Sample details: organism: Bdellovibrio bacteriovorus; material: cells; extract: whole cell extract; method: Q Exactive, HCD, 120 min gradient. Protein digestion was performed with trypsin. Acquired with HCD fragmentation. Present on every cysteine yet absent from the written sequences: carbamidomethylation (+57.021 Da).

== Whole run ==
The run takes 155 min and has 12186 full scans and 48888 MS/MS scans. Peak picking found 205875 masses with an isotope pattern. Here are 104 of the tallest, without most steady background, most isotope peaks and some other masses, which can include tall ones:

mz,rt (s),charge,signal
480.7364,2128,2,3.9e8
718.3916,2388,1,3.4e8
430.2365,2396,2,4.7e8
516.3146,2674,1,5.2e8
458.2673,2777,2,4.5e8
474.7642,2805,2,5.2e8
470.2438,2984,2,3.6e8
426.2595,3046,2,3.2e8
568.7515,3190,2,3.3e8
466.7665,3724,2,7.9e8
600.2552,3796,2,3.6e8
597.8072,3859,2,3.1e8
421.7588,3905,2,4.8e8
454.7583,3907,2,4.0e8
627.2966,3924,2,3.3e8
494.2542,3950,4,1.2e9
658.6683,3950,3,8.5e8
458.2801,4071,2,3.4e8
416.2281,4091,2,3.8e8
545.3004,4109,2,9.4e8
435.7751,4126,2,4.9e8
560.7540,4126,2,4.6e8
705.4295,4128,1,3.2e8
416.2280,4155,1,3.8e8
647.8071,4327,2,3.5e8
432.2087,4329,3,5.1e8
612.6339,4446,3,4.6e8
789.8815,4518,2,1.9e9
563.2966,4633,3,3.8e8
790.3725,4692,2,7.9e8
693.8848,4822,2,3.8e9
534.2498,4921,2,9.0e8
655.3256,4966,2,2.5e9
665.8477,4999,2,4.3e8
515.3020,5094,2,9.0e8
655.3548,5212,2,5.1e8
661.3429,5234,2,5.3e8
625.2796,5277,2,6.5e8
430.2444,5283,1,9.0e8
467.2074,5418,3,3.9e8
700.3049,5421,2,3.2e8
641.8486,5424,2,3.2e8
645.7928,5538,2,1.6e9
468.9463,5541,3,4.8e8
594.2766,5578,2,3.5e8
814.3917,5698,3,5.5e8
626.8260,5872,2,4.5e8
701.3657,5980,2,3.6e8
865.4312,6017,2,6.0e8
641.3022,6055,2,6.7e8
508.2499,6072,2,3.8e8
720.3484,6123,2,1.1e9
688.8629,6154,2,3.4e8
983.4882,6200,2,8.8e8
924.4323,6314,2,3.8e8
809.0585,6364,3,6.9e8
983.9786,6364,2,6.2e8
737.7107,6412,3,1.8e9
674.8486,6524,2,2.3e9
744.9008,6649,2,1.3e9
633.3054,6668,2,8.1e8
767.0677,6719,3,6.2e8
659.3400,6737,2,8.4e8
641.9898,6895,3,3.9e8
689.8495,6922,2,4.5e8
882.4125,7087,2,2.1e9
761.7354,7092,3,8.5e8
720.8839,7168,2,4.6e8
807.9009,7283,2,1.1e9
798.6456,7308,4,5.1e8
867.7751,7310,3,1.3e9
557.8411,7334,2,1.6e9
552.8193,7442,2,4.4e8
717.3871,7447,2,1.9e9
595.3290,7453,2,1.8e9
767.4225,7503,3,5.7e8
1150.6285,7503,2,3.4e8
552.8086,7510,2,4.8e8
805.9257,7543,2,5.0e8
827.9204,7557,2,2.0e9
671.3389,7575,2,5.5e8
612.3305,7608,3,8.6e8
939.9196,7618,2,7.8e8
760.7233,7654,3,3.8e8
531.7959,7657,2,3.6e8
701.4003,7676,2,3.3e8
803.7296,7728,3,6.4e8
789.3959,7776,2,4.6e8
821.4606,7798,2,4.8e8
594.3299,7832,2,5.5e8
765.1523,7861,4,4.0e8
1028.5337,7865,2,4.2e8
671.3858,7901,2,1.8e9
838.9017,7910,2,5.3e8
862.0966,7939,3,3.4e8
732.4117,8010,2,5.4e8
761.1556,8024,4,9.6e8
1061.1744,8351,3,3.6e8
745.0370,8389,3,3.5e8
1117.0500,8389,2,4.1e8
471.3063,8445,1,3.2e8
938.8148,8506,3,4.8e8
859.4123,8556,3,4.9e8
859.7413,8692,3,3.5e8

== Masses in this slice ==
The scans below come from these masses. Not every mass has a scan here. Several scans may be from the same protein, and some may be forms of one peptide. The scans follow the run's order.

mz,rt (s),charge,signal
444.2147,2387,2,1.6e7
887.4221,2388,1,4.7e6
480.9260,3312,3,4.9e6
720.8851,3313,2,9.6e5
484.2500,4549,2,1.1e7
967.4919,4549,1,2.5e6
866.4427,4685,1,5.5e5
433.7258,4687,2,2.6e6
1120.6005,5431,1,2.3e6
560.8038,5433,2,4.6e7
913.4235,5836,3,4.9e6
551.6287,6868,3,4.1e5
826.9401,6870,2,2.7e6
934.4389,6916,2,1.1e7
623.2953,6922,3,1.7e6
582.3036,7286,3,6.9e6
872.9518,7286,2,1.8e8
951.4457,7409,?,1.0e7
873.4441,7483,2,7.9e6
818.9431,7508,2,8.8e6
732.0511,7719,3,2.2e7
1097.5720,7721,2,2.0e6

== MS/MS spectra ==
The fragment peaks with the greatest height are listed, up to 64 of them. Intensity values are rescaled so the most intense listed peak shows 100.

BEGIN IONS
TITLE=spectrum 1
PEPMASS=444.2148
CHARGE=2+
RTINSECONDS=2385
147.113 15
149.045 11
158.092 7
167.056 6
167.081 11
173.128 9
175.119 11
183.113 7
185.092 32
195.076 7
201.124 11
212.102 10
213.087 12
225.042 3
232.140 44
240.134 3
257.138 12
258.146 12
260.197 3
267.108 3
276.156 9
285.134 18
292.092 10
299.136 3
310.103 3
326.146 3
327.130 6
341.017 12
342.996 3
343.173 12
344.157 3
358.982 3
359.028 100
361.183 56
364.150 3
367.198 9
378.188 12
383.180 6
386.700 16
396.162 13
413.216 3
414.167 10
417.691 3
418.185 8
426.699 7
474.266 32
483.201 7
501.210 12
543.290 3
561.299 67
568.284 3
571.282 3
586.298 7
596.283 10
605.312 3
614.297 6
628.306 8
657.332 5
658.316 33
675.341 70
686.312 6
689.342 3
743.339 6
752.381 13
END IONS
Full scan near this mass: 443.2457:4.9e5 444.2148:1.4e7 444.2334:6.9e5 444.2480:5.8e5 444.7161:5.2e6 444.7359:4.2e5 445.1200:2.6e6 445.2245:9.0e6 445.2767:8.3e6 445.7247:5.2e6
What it could be:
1) DPNSIEGR (0.99)
Protein: TolQ protein (tolQ, Q6MQI9)
Annotation: y1+ (175.119), y2+ (232.140), y3+ (361.183), y4+ (474.266), y5+ (561.299), y6+ (675.341), y7++ (386.700), b2+ (213.087), b3+ (327.130), y1-NH3+ (158.092), y3-H2O+ (343.173), y3-NH3+ (344.157), y5-H2O+ (543.290), y6-H2O+ (657.332), y6-NH3+ (658.316), y7-NH3++ (378.188), b2-H2O+ (195.076), b3-NH3+ (310.103), a2+ (185.092), a3+ (299.136), int SI-CO (173.128), int SI-H2O (183.113), int SI (201.124), int PN (212.102)

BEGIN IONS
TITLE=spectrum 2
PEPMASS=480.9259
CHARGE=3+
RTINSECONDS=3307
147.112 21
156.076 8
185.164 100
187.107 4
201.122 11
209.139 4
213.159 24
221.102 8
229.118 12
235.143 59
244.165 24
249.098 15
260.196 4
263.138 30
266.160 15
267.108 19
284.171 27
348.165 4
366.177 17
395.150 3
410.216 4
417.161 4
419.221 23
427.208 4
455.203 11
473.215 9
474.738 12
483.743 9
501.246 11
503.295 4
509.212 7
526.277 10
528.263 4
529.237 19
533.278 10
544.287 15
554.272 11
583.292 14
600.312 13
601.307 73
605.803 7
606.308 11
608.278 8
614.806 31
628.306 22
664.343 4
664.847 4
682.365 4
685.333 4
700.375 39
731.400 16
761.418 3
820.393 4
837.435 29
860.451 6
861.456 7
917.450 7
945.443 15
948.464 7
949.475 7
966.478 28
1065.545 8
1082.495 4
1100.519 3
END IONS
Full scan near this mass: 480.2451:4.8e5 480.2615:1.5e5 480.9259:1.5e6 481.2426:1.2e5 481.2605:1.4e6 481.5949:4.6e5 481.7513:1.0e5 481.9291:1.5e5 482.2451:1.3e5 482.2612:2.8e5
What it could be:
1) IVYVEHVGPYHK (0.99)
Protein: AraC effector-binding domain-containing protein (Bd2765, Q6MJL0)
Annotation: y1+ (147.112), y2+ (284.171), y4+ (544.287), y5+ (601.307), y6+ (700.375), y7+ (837.435), y7++ (419.221), y8+ (966.478), y8++ (483.743), y9+ (1065.545), y9++ (533.278), y10++ (614.806), y11++ (664.343), b2+ (213.159), y2-H2O+ (266.160), y4-H2O+ (526.277), y8-H2O+ (948.464), y8-H2O++ (474.738), y10-H2O++ (605.803), a2+ (185.164), int VE-CO (201.122), int VE (229.118), int VY-CO (235.143), int EH-H2O (249.098), int VY (263.138), int EH (267.108), int VEH-H2O (348.165), int VEH (366.177), int GPYH (455.203), int YVEH (529.237), y10-H2O++ 13C (606.308), y11++ 13C (664.847), y8-H2O+ 13C (949.475)

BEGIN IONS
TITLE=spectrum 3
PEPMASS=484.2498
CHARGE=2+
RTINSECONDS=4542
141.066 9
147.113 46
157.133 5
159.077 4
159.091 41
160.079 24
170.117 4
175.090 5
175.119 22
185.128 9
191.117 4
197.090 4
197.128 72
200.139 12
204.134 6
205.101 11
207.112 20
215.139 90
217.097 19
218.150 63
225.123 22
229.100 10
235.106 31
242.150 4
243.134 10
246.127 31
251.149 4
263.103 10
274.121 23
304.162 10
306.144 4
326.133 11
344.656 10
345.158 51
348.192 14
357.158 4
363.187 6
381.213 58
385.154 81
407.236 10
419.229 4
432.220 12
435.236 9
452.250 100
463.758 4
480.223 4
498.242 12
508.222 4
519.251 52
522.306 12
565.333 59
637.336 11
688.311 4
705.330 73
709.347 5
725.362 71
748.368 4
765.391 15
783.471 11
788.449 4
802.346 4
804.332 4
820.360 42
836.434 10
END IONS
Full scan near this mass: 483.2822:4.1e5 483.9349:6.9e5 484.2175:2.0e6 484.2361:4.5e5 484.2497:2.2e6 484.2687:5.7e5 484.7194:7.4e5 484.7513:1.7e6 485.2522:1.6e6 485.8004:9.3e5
What it could be:
1) ELCLAYAK (0.99)
Protein: TolQ protein (tolQ, Q6MQI9)
Annotation: y1+ (147.113), y2+ (218.150), y3+ (381.213), y4+ (452.250), y5+ (565.333), y6+ (725.362), y6++ (363.187), b2+ (243.134), y2-H2O+ (200.139), b2-H2O+ (225.123), b3-H2O+ (385.154), b4-H2O+ (498.242), a2+ (215.139), int LA-CO (157.133), int LA (185.128), int AY-CO (207.112), int AY (235.106), int LC-CO (246.127), int LC (274.121), int AYA (306.144), int CLA (345.158), int LAY (348.192), int LAYA (419.229), int CLAY (508.222)
Likely also present: FDWSQER (2+), giving y1+ (175.119), b2+ (263.103), y2+ (304.162), y3+ (432.220), y4+ (519.251), y5+ (705.330), y6+ (820.360)

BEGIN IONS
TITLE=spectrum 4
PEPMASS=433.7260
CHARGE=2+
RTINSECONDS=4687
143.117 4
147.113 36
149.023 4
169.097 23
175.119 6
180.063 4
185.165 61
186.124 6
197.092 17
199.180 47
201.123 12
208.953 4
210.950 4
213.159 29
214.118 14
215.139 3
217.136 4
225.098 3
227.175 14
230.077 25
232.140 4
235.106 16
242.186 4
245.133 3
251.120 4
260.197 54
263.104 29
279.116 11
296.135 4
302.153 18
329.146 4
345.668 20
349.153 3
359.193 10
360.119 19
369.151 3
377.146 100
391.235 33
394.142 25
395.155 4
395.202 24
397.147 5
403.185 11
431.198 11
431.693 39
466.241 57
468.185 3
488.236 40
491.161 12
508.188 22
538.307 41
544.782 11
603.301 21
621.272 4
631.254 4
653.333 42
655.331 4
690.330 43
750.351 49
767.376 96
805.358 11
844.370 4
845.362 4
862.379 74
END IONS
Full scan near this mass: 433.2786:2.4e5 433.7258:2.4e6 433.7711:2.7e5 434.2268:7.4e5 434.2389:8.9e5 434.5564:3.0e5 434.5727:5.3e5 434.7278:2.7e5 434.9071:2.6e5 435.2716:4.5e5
What it could be:
1) VNDFMLK (0.99)
Protein: AraC effector-binding domain-containing protein (Bd2765, Q6MJL0)
Annotation: y1+ (147.113), y2+ (260.197), y3+ (391.235), y4+ (538.307), y5+ (653.333), y6+ (767.376), b2+ (214.118), b3+ (329.146), y2-H2O+ (242.186), y6-NH3+ (750.351), b2-NH3+ (197.092), a2+ (186.124), int NDF (377.146), int DFM (394.142), int NDFM (508.188)
Likely also present: VLLLGDSHAYGR (3+), giving y1+ (175.119), b2+ (213.159), y2+ (232.140), y3+ (395.202), y4+ (466.241), y5+ (603.301), y6+ (690.330), y7+ (805.358), y8+ (862.379)

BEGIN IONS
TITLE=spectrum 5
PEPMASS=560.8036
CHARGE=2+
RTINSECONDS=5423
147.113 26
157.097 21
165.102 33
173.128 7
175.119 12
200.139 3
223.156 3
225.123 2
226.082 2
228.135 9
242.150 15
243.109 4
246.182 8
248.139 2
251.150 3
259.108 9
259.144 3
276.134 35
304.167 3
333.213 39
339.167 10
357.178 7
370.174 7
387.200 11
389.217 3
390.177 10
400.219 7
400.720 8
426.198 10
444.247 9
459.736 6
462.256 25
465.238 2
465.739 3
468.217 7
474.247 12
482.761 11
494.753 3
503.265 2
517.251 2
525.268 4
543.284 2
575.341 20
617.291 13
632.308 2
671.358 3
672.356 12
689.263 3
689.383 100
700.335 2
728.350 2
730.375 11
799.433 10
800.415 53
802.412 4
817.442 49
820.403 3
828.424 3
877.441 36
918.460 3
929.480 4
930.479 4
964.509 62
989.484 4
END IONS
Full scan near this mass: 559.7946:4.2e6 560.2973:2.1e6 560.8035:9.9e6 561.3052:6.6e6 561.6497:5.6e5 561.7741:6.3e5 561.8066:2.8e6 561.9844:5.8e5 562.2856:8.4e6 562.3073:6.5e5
What it could be:
1) GVFQNLESVK (0.99)
Protein: TolQ protein (tolQ, Q6MQI9)
Annotation: y1+ (147.113), y2+ (246.182), y3+ (333.213), y4+ (462.256), y5+ (575.341), y6+ (689.383), y7+ (817.442), y8+ (964.509), y8++ (482.761), b2+ (157.097), b3+ (304.167), y4-H2O+ (444.247), y6-NH3+ (672.356), y7-H2O+ (799.433), y7-NH3+ (800.415), y7-H2O++ (400.219), y8-NH3++ (474.247), int NL-CO (200.139), int NL (228.135), int QN (243.109), int FQ-CO (248.139), int FQ (276.134), int NLE-H2O (339.167), int NLE (357.178), int FQN (390.177), int FQNL (503.265)

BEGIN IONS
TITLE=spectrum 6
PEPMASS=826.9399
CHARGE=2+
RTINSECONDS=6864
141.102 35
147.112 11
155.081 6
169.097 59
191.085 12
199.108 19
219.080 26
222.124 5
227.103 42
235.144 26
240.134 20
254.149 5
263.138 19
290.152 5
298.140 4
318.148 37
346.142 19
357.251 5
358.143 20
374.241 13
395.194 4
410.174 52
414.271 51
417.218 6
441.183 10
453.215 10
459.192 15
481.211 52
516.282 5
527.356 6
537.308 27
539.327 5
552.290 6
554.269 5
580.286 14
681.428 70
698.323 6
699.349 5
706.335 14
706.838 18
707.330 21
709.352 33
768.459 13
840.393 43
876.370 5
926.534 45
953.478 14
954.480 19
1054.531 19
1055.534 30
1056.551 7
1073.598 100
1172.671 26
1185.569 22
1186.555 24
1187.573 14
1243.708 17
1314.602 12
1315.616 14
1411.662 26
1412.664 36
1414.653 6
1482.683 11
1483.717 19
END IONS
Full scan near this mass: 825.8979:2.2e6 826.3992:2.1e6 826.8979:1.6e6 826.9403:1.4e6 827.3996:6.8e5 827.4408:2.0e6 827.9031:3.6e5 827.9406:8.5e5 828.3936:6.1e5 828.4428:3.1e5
What it could be:
1) YVM[Oxidation]AVFTGSPGIGPLK (0.99)
Protein: AraC effector-binding domain-containing protein (Bd2765, Q6MJL0)
Annotation: y1+ (147.112), y3+ (357.251), y4+ (414.271), y5+ (527.356), y7+ (681.428), y8+ (768.459), y10+ (926.534), y11+ (1073.598), y11++ (537.308), y12+ (1172.671), y13+ (1243.708), b2+ (263.138), b3+ (410.174), b4+ (481.211), b5+ (580.286), b5-CH4SO+ (516.282), a2+ (235.144), a4+ (453.215), int PG (155.081), int M[Oxidation]A-CO (191.085), int M[Oxidation]A (219.080), int VM[Oxidation]A (318.148), int VM[Oxidation]AV (417.218)
Likely also present: APAPEMTIMGDYNLK (2+), giving b2+ (169.097), b3+ (240.134), y3+ (374.241), b7+ (698.323), y6+ (709.352), y7+ (840.393), y8+ (953.478), y10+ (1185.569), y11+ (1314.602), y12+ (1411.662)

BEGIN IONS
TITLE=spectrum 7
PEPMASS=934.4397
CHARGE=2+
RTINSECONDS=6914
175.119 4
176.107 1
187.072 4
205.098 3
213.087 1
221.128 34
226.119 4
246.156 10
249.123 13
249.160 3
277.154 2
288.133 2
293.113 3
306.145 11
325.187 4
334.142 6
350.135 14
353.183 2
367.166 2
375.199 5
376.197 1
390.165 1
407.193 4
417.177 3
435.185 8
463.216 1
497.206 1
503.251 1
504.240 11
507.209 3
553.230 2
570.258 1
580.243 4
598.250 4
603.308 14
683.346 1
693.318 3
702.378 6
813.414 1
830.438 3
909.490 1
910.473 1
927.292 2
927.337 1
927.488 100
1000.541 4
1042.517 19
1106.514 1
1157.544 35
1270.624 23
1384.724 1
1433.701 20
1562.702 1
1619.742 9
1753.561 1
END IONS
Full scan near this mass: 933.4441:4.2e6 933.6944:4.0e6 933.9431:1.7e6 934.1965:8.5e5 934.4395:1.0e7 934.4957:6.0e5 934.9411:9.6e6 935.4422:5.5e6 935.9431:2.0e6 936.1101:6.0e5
What it could be:
1) TFGEYLDDPQVVEEAR (0.99)
Protein: AraC effector-binding domain-containing protein (Bd2765, Q6MJL0)
Annotation: y1+ (175.119), y2+ (246.156), y3+ (375.199), y4+ (504.240), y5+ (603.308), y6+ (702.378), y7+ (830.438), y8+ (927.488), y9+ (1042.517), y10+ (1157.544), y11+ (1270.624), y12+ (1433.701), y14+ (1619.742), b2+ (249.123), b3+ (306.145), b4+ (435.185), b5+ (598.250), y7-NH3+ (813.414), b3-H2O+ (288.133), b4-H2O+ (417.177), b5-H2O+ (580.243), b6-H2O+ (693.318), a2+ (221.128), a4+ (407.193), a5+ (570.258), int GE (187.072), int FG (205.098), int DP (213.087), int PQ (226.119), int YL-CO (249.160), int YL (277.154), int EY (293.113), int PQV (325.187), int FGE (334.142), int GEY (350.135), int GEYL (463.216), int FGEY (497.206), int YLDD (507.209)

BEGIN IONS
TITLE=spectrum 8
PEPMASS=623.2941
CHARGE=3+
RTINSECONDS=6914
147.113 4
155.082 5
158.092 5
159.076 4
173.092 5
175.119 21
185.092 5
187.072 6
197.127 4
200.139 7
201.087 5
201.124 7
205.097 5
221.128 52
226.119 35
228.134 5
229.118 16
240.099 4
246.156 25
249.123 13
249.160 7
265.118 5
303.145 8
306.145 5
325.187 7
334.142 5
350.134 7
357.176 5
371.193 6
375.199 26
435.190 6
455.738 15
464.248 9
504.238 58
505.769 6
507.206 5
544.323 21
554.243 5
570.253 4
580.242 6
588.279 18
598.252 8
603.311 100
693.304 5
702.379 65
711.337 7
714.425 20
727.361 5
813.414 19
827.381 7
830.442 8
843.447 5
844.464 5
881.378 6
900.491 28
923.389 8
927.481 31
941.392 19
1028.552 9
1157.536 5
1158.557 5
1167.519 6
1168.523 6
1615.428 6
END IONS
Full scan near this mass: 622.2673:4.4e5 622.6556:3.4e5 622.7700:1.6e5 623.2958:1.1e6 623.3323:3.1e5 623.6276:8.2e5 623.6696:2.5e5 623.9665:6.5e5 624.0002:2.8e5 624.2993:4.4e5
The same neutral mass as scan 7, at another charge and at about the same time. Recurring here: that scan's y2+, y3+, y4+, y5+, y6+, y7+, y8+ and y10+.
What it could be:
1) TFGEYLDDPQVVEEAR (0.99)
Protein: AraC effector-binding domain-containing protein (Bd2765, Q6MJL0)
Annotation: y1+ (175.119), y2+ (246.156), y3+ (375.199), y4+ (504.238), y5+ (603.311), y6+ (702.379), y7+ (830.442), y8+ (927.481), y8++ (464.248), y10+ (1157.536), b2+ (249.123), b3+ (306.145), b4+ (435.190), b5+ (598.252), b6+ (711.337), b8+ (941.392), y1-NH3+ (158.092), y7-NH3+ (813.414), y8-NH3++ (455.738), b5-H2O+ (580.242), b8-H2O+ (923.389), a2+ (221.128), a5+ (570.253), int GE-CO (159.076), int EA-CO (173.092), int GE (187.072), int QV-CO (200.139), int EA (201.087), int LD-CO (201.124), int FG (205.097), int PQ (226.119), int QV (228.134), int LD (229.118), int PQV (325.187), int FGE (334.142), int GEY (350.134), int YLDD (507.206)

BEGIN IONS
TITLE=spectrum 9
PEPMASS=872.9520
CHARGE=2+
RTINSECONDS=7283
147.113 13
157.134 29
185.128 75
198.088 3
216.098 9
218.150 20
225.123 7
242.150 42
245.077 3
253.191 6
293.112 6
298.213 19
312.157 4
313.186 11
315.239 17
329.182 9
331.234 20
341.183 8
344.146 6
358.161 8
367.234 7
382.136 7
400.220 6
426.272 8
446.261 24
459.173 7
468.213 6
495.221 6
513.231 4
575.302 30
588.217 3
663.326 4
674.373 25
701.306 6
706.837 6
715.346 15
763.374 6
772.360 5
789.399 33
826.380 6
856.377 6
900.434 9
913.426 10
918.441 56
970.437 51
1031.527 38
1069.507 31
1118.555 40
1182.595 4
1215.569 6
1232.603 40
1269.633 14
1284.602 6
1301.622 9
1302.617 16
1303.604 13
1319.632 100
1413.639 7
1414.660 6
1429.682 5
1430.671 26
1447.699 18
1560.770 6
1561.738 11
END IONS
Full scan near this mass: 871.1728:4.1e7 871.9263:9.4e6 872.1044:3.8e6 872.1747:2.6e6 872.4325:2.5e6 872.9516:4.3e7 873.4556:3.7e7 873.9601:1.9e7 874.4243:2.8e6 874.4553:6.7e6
What it could be:
1) LALQSNSLEDVEDLAK (0.99)
Protein: TolQ protein (tolQ, Q6MQI9)
Annotation: y1+ (147.113), y2+ (218.150), y3+ (331.234), y4+ (446.261), y5+ (575.302), y6+ (674.373), y7+ (789.399), y8+ (918.441), y9+ (1031.527), y10+ (1118.555), y11+ (1232.603), y12+ (1319.632), y13+ (1447.699), y14+ (1560.770), b2+ (185.128), b3+ (298.213), b4+ (426.272), b13+ (1414.660), y8-H2O+ (900.434), y11-NH3+ (1215.569), y12-H2O+ (1301.622), y12-NH3+ (1302.617), y13-H2O+ (1429.682), y13-NH3+ (1430.671), y13-H2O++ (715.346), a2+ (157.134), int QS-H2O (198.088), int QS (216.098), int LQ (242.150), int ED (245.077), int ALQ (313.186), int LQS (329.182), int EDV (344.146), int LED (358.161), int ALQS (400.220), int DVED (459.173)

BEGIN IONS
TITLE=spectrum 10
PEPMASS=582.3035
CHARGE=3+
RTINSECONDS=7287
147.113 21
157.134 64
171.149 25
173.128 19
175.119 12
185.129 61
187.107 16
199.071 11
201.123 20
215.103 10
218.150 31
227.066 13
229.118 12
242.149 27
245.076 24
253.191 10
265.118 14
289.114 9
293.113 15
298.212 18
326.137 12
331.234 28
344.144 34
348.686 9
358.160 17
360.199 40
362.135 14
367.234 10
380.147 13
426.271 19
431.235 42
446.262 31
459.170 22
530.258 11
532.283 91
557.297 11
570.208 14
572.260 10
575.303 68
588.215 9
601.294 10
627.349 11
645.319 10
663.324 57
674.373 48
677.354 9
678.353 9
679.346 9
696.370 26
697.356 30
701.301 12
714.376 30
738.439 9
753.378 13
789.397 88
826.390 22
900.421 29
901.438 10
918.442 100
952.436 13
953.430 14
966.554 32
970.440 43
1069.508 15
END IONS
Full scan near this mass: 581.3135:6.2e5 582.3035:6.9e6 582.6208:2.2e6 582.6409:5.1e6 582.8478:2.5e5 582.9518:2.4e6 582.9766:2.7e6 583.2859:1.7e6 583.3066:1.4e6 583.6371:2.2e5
Same neutral mass as scan 9, at another charge and at about the same time. The peaks in common include that scan's y1+, y2+, y3+, y4+, y5+, y6+, y7+ and y8+.
What it could be:
1) LALQSNSLEDVEDLAK (0.99)
Protein: TolQ protein (tolQ, Q6MQI9)
Annotation: y1+ (147.113), y2+ (218.150), y3+ (331.234), y4+ (446.262), y5+ (575.303), y6+ (674.373), y7+ (789.397), y8+ (918.442), b2+ (185.129), b3+ (298.212), b4+ (426.271), b6+ (627.349), b7+ (714.376), y2-NH3+ (201.123), y5-H2O+ (557.297), b7-H2O+ (696.370), b7-NH3+ (697.356), a2+ (157.134), int DV-CO (187.107), int DV (215.103), int ED-H2O (227.066), int VE (229.118), int LQ (242.149), int ED (245.076), int SNS (289.114), int EDV-H2O (326.137), int EDV (344.144), int LED (358.160), int DVED (459.170)
Likely also present: AIYESLVGSYMTAGQR (3+), giving y1+ (175.119), y3+ (360.199), y4+ (431.235), y5+ (532.283), y6+ (663.324), b6+ (677.354), y7+ (826.390), y9+ (970.440), y10+ (1069.508)

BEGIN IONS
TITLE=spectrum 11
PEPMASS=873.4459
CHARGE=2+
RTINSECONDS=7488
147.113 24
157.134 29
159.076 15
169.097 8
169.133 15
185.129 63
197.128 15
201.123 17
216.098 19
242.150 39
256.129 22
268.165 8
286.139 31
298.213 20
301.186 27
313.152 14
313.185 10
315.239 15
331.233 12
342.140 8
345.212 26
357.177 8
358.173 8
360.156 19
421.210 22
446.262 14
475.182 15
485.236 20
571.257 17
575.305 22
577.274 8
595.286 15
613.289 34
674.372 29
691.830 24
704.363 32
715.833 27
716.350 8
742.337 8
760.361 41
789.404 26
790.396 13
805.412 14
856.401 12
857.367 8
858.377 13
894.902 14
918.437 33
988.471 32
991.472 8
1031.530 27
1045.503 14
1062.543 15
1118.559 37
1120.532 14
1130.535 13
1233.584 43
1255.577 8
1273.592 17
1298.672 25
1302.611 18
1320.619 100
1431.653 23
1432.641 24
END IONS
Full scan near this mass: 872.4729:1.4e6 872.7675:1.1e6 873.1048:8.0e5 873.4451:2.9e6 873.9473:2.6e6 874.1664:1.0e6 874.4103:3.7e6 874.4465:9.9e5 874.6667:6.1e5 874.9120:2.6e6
Compared with scan 9, the neutral mass is about 0.99 Da heavier. Recurring here: that scan's y3+, y4+, y5+, y6+, y7+, y8+, y9+ and y10+. Shifted by that mass: scan 9's y11+ to 1233.584, y12+ to 1320.619.
What it could be:
1) LALQSN[Deamidated]SLEDVEDLAK (0.99)
Protein: TolQ protein (tolQ, Q6MQI9)
Annotation: y1+ (147.113), y3+ (331.233), y4+ (446.262), y5+ (575.305), y6+ (674.372), y7+ (789.404), y8+ (918.437), y9+ (1031.530), y10+ (1118.559), y11+ (1233.584), y12+ (1320.619), b2+ (185.129), b3+ (298.213), y2-NH3+ (201.123), y12-H2O+ (1302.611), y13-NH3+ (1431.653), y13-H2O++ (715.833), a2+ (157.134), int QS (216.098), int LQ (242.150), int ALQ (313.185)

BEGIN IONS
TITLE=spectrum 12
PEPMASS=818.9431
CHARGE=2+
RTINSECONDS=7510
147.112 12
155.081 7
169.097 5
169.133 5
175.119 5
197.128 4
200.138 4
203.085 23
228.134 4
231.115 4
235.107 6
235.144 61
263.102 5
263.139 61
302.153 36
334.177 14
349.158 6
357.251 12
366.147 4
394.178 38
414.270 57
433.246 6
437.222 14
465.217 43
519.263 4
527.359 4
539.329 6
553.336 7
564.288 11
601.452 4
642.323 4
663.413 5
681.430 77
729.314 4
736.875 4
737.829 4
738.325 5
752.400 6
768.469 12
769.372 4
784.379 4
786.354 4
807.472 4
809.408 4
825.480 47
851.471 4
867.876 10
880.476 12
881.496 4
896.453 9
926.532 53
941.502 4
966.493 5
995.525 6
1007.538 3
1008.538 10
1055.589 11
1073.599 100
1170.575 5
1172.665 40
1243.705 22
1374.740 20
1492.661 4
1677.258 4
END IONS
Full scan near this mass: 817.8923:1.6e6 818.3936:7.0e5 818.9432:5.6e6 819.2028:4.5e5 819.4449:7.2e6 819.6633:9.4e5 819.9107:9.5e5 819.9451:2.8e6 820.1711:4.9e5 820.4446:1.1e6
Relative to scan 6, the neutral mass is about 15.99 Da lighter. Recurring here: scan 6's y4+, y5+, y7+, y8+, y10+, y11+, y12+ and y13+. Shifted by that mass: that scan's b3+ to 394.178, b4+ to 465.217, b5+ to 564.288.
What it could be:
1) YVMAVFTGSPGIGPLK (0.99)
Protein: AraC effector-binding domain-containing protein (Bd2765, Q6MJL0)
Annotation: y1+ (147.112), y3+ (357.251), y4+ (414.270), y5+ (527.359), y7+ (681.430), y8+ (768.469), y9+ (825.480), y10+ (926.532), y11+ (1073.599), y12+ (1172.665), y13+ (1243.705), y14+ (1374.740), b2+ (263.139), b3+ (394.178), b4+ (465.217), b5+ (564.288), y9-H2O+ (807.472), y11-H2O+ (1055.589), a2+ (235.144), a4+ (437.222), int PG (155.081), int MA (203.085), int GIG (228.134), int VM (231.115), int VMA (302.153)

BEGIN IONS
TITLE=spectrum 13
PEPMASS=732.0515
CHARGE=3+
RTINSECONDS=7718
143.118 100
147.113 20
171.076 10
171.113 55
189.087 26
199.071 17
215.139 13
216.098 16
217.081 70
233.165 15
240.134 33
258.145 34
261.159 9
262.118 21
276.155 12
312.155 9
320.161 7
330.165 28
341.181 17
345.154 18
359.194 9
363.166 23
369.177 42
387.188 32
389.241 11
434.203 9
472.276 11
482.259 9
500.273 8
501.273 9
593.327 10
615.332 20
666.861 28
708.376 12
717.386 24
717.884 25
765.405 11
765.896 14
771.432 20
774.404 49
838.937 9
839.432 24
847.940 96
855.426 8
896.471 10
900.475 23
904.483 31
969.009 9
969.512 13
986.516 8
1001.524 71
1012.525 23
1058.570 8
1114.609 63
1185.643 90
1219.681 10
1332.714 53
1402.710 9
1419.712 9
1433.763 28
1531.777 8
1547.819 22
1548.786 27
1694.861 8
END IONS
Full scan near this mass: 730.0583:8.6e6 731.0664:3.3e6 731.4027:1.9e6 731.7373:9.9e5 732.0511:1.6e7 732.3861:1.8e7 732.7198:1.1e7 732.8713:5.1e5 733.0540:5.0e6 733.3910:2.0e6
What it could be:
1) GLSEIFNTFALTERPELEK (0.99)
Protein: TolQ protein (tolQ, Q6MQI9)
Annotation: y1+ (147.113), y2+ (276.155), y3+ (389.241), y5+ (615.332), y6+ (771.432), y7+ (900.475), y8+ (1001.524), y8++ (501.273), y9+ (1114.609), y10+ (1185.643), y10++ (593.327), y11+ (1332.714), y11++ (666.861), y12+ (1433.763), y12++ (717.386), y13+ (1547.819), y13++ (774.404), y14+ (1694.861), y14++ (847.940), y15++ (904.483), y16++ (969.009), y17++ (1012.525), b2+ (171.113), b3+ (258.145), b4+ (387.188), b5+ (500.273), b15++ (838.937), y12-H2O++ (708.376), y13-H2O++ (765.405), y13-NH3++ (765.896), y14-NH3++ (839.432), b3-H2O+ (240.134), b4-H2O+ (369.177), b5-H2O+ (482.259), a2+ (143.118), a4+ (359.194), a5+ (472.276), int SE-CO (189.087), int SE-H2O (199.071), int LT (215.139), int NT (216.098), int SE (217.081), int IF-CO (233.165), int IF (261.159), int FN (262.118), int LSE-H2O (312.155), int TFA (320.161), int LSE (330.165), int FNT-H2O (345.154), int FNT (363.166), int NTFA (434.203), y12++ 13C (717.884), y16++ 13C (969.512)

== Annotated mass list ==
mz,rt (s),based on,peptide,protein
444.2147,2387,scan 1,DPNSIEGR,tolQ
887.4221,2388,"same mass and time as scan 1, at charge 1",DPNSIEGR,tolQ
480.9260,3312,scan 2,IVYVEHVGPYHK,AraC effector-binding domain-containing protein (Q6MJL0)
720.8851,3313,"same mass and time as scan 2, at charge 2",IVYVEHVGPYHK,AraC effector-binding domain-containing protein (Q6MJL0)
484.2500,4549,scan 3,ELCLAYAK,tolQ
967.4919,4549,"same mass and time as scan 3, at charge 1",ELCLAYAK,tolQ
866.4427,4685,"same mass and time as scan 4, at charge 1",VNDFMLK,AraC effector-binding domain-containing protein (Q6MJL0)
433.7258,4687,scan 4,VNDFMLK,AraC effector-binding domain-containing protein (Q6MJL0)
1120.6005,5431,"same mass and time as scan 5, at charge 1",GVFQNLESVK,tolQ
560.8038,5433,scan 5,GVFQNLESVK,tolQ
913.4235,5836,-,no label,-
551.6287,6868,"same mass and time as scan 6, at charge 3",YVM[Oxidation]AVFTGSPGIGPLK,AraC effector-binding domain-containing protein (Q6MJL0)
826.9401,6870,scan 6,YVM[Oxidation]AVFTGSPGIGPLK,AraC effector-binding domain-containing protein (Q6MJL0)
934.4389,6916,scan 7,TFGEYLDDPQVVEEAR,AraC effector-binding domain-containing protein (Q6MJL0)
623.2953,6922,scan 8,TFGEYLDDPQVVEEAR,AraC effector-binding domain-containing protein (Q6MJL0)
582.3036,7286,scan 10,LALQSNSLEDVEDLAK,tolQ
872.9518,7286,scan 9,LALQSNSLEDVEDLAK,tolQ
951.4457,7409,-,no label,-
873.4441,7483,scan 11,LALQSN[Deamidated]SLEDVEDLAK,tolQ
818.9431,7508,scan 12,YVMAVFTGSPGIGPLK,AraC effector-binding domain-containing protein (Q6MJL0)
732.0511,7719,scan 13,GLSEIFNTFALTERPELEK,tolQ
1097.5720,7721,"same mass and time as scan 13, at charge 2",GLSEIFNTFALTERPELEK,tolQ

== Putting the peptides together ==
- Scans 1, 3, 5, 9, 10, 11 and 13: 5 peptides of TolQ protein (tolQ, Q6MQI9). These scans cover residues 55-78, 94-112 and 188-205 of its 209 residues.
- Scans 2, 4, 6, 7, 8 and 12: 4 peptides of AraC effector-binding domain-containing protein (Bd2765, Q6MJL0). These scans cover residues 41-52, 74-89, 119-134 and 139-145 of its 178 residues.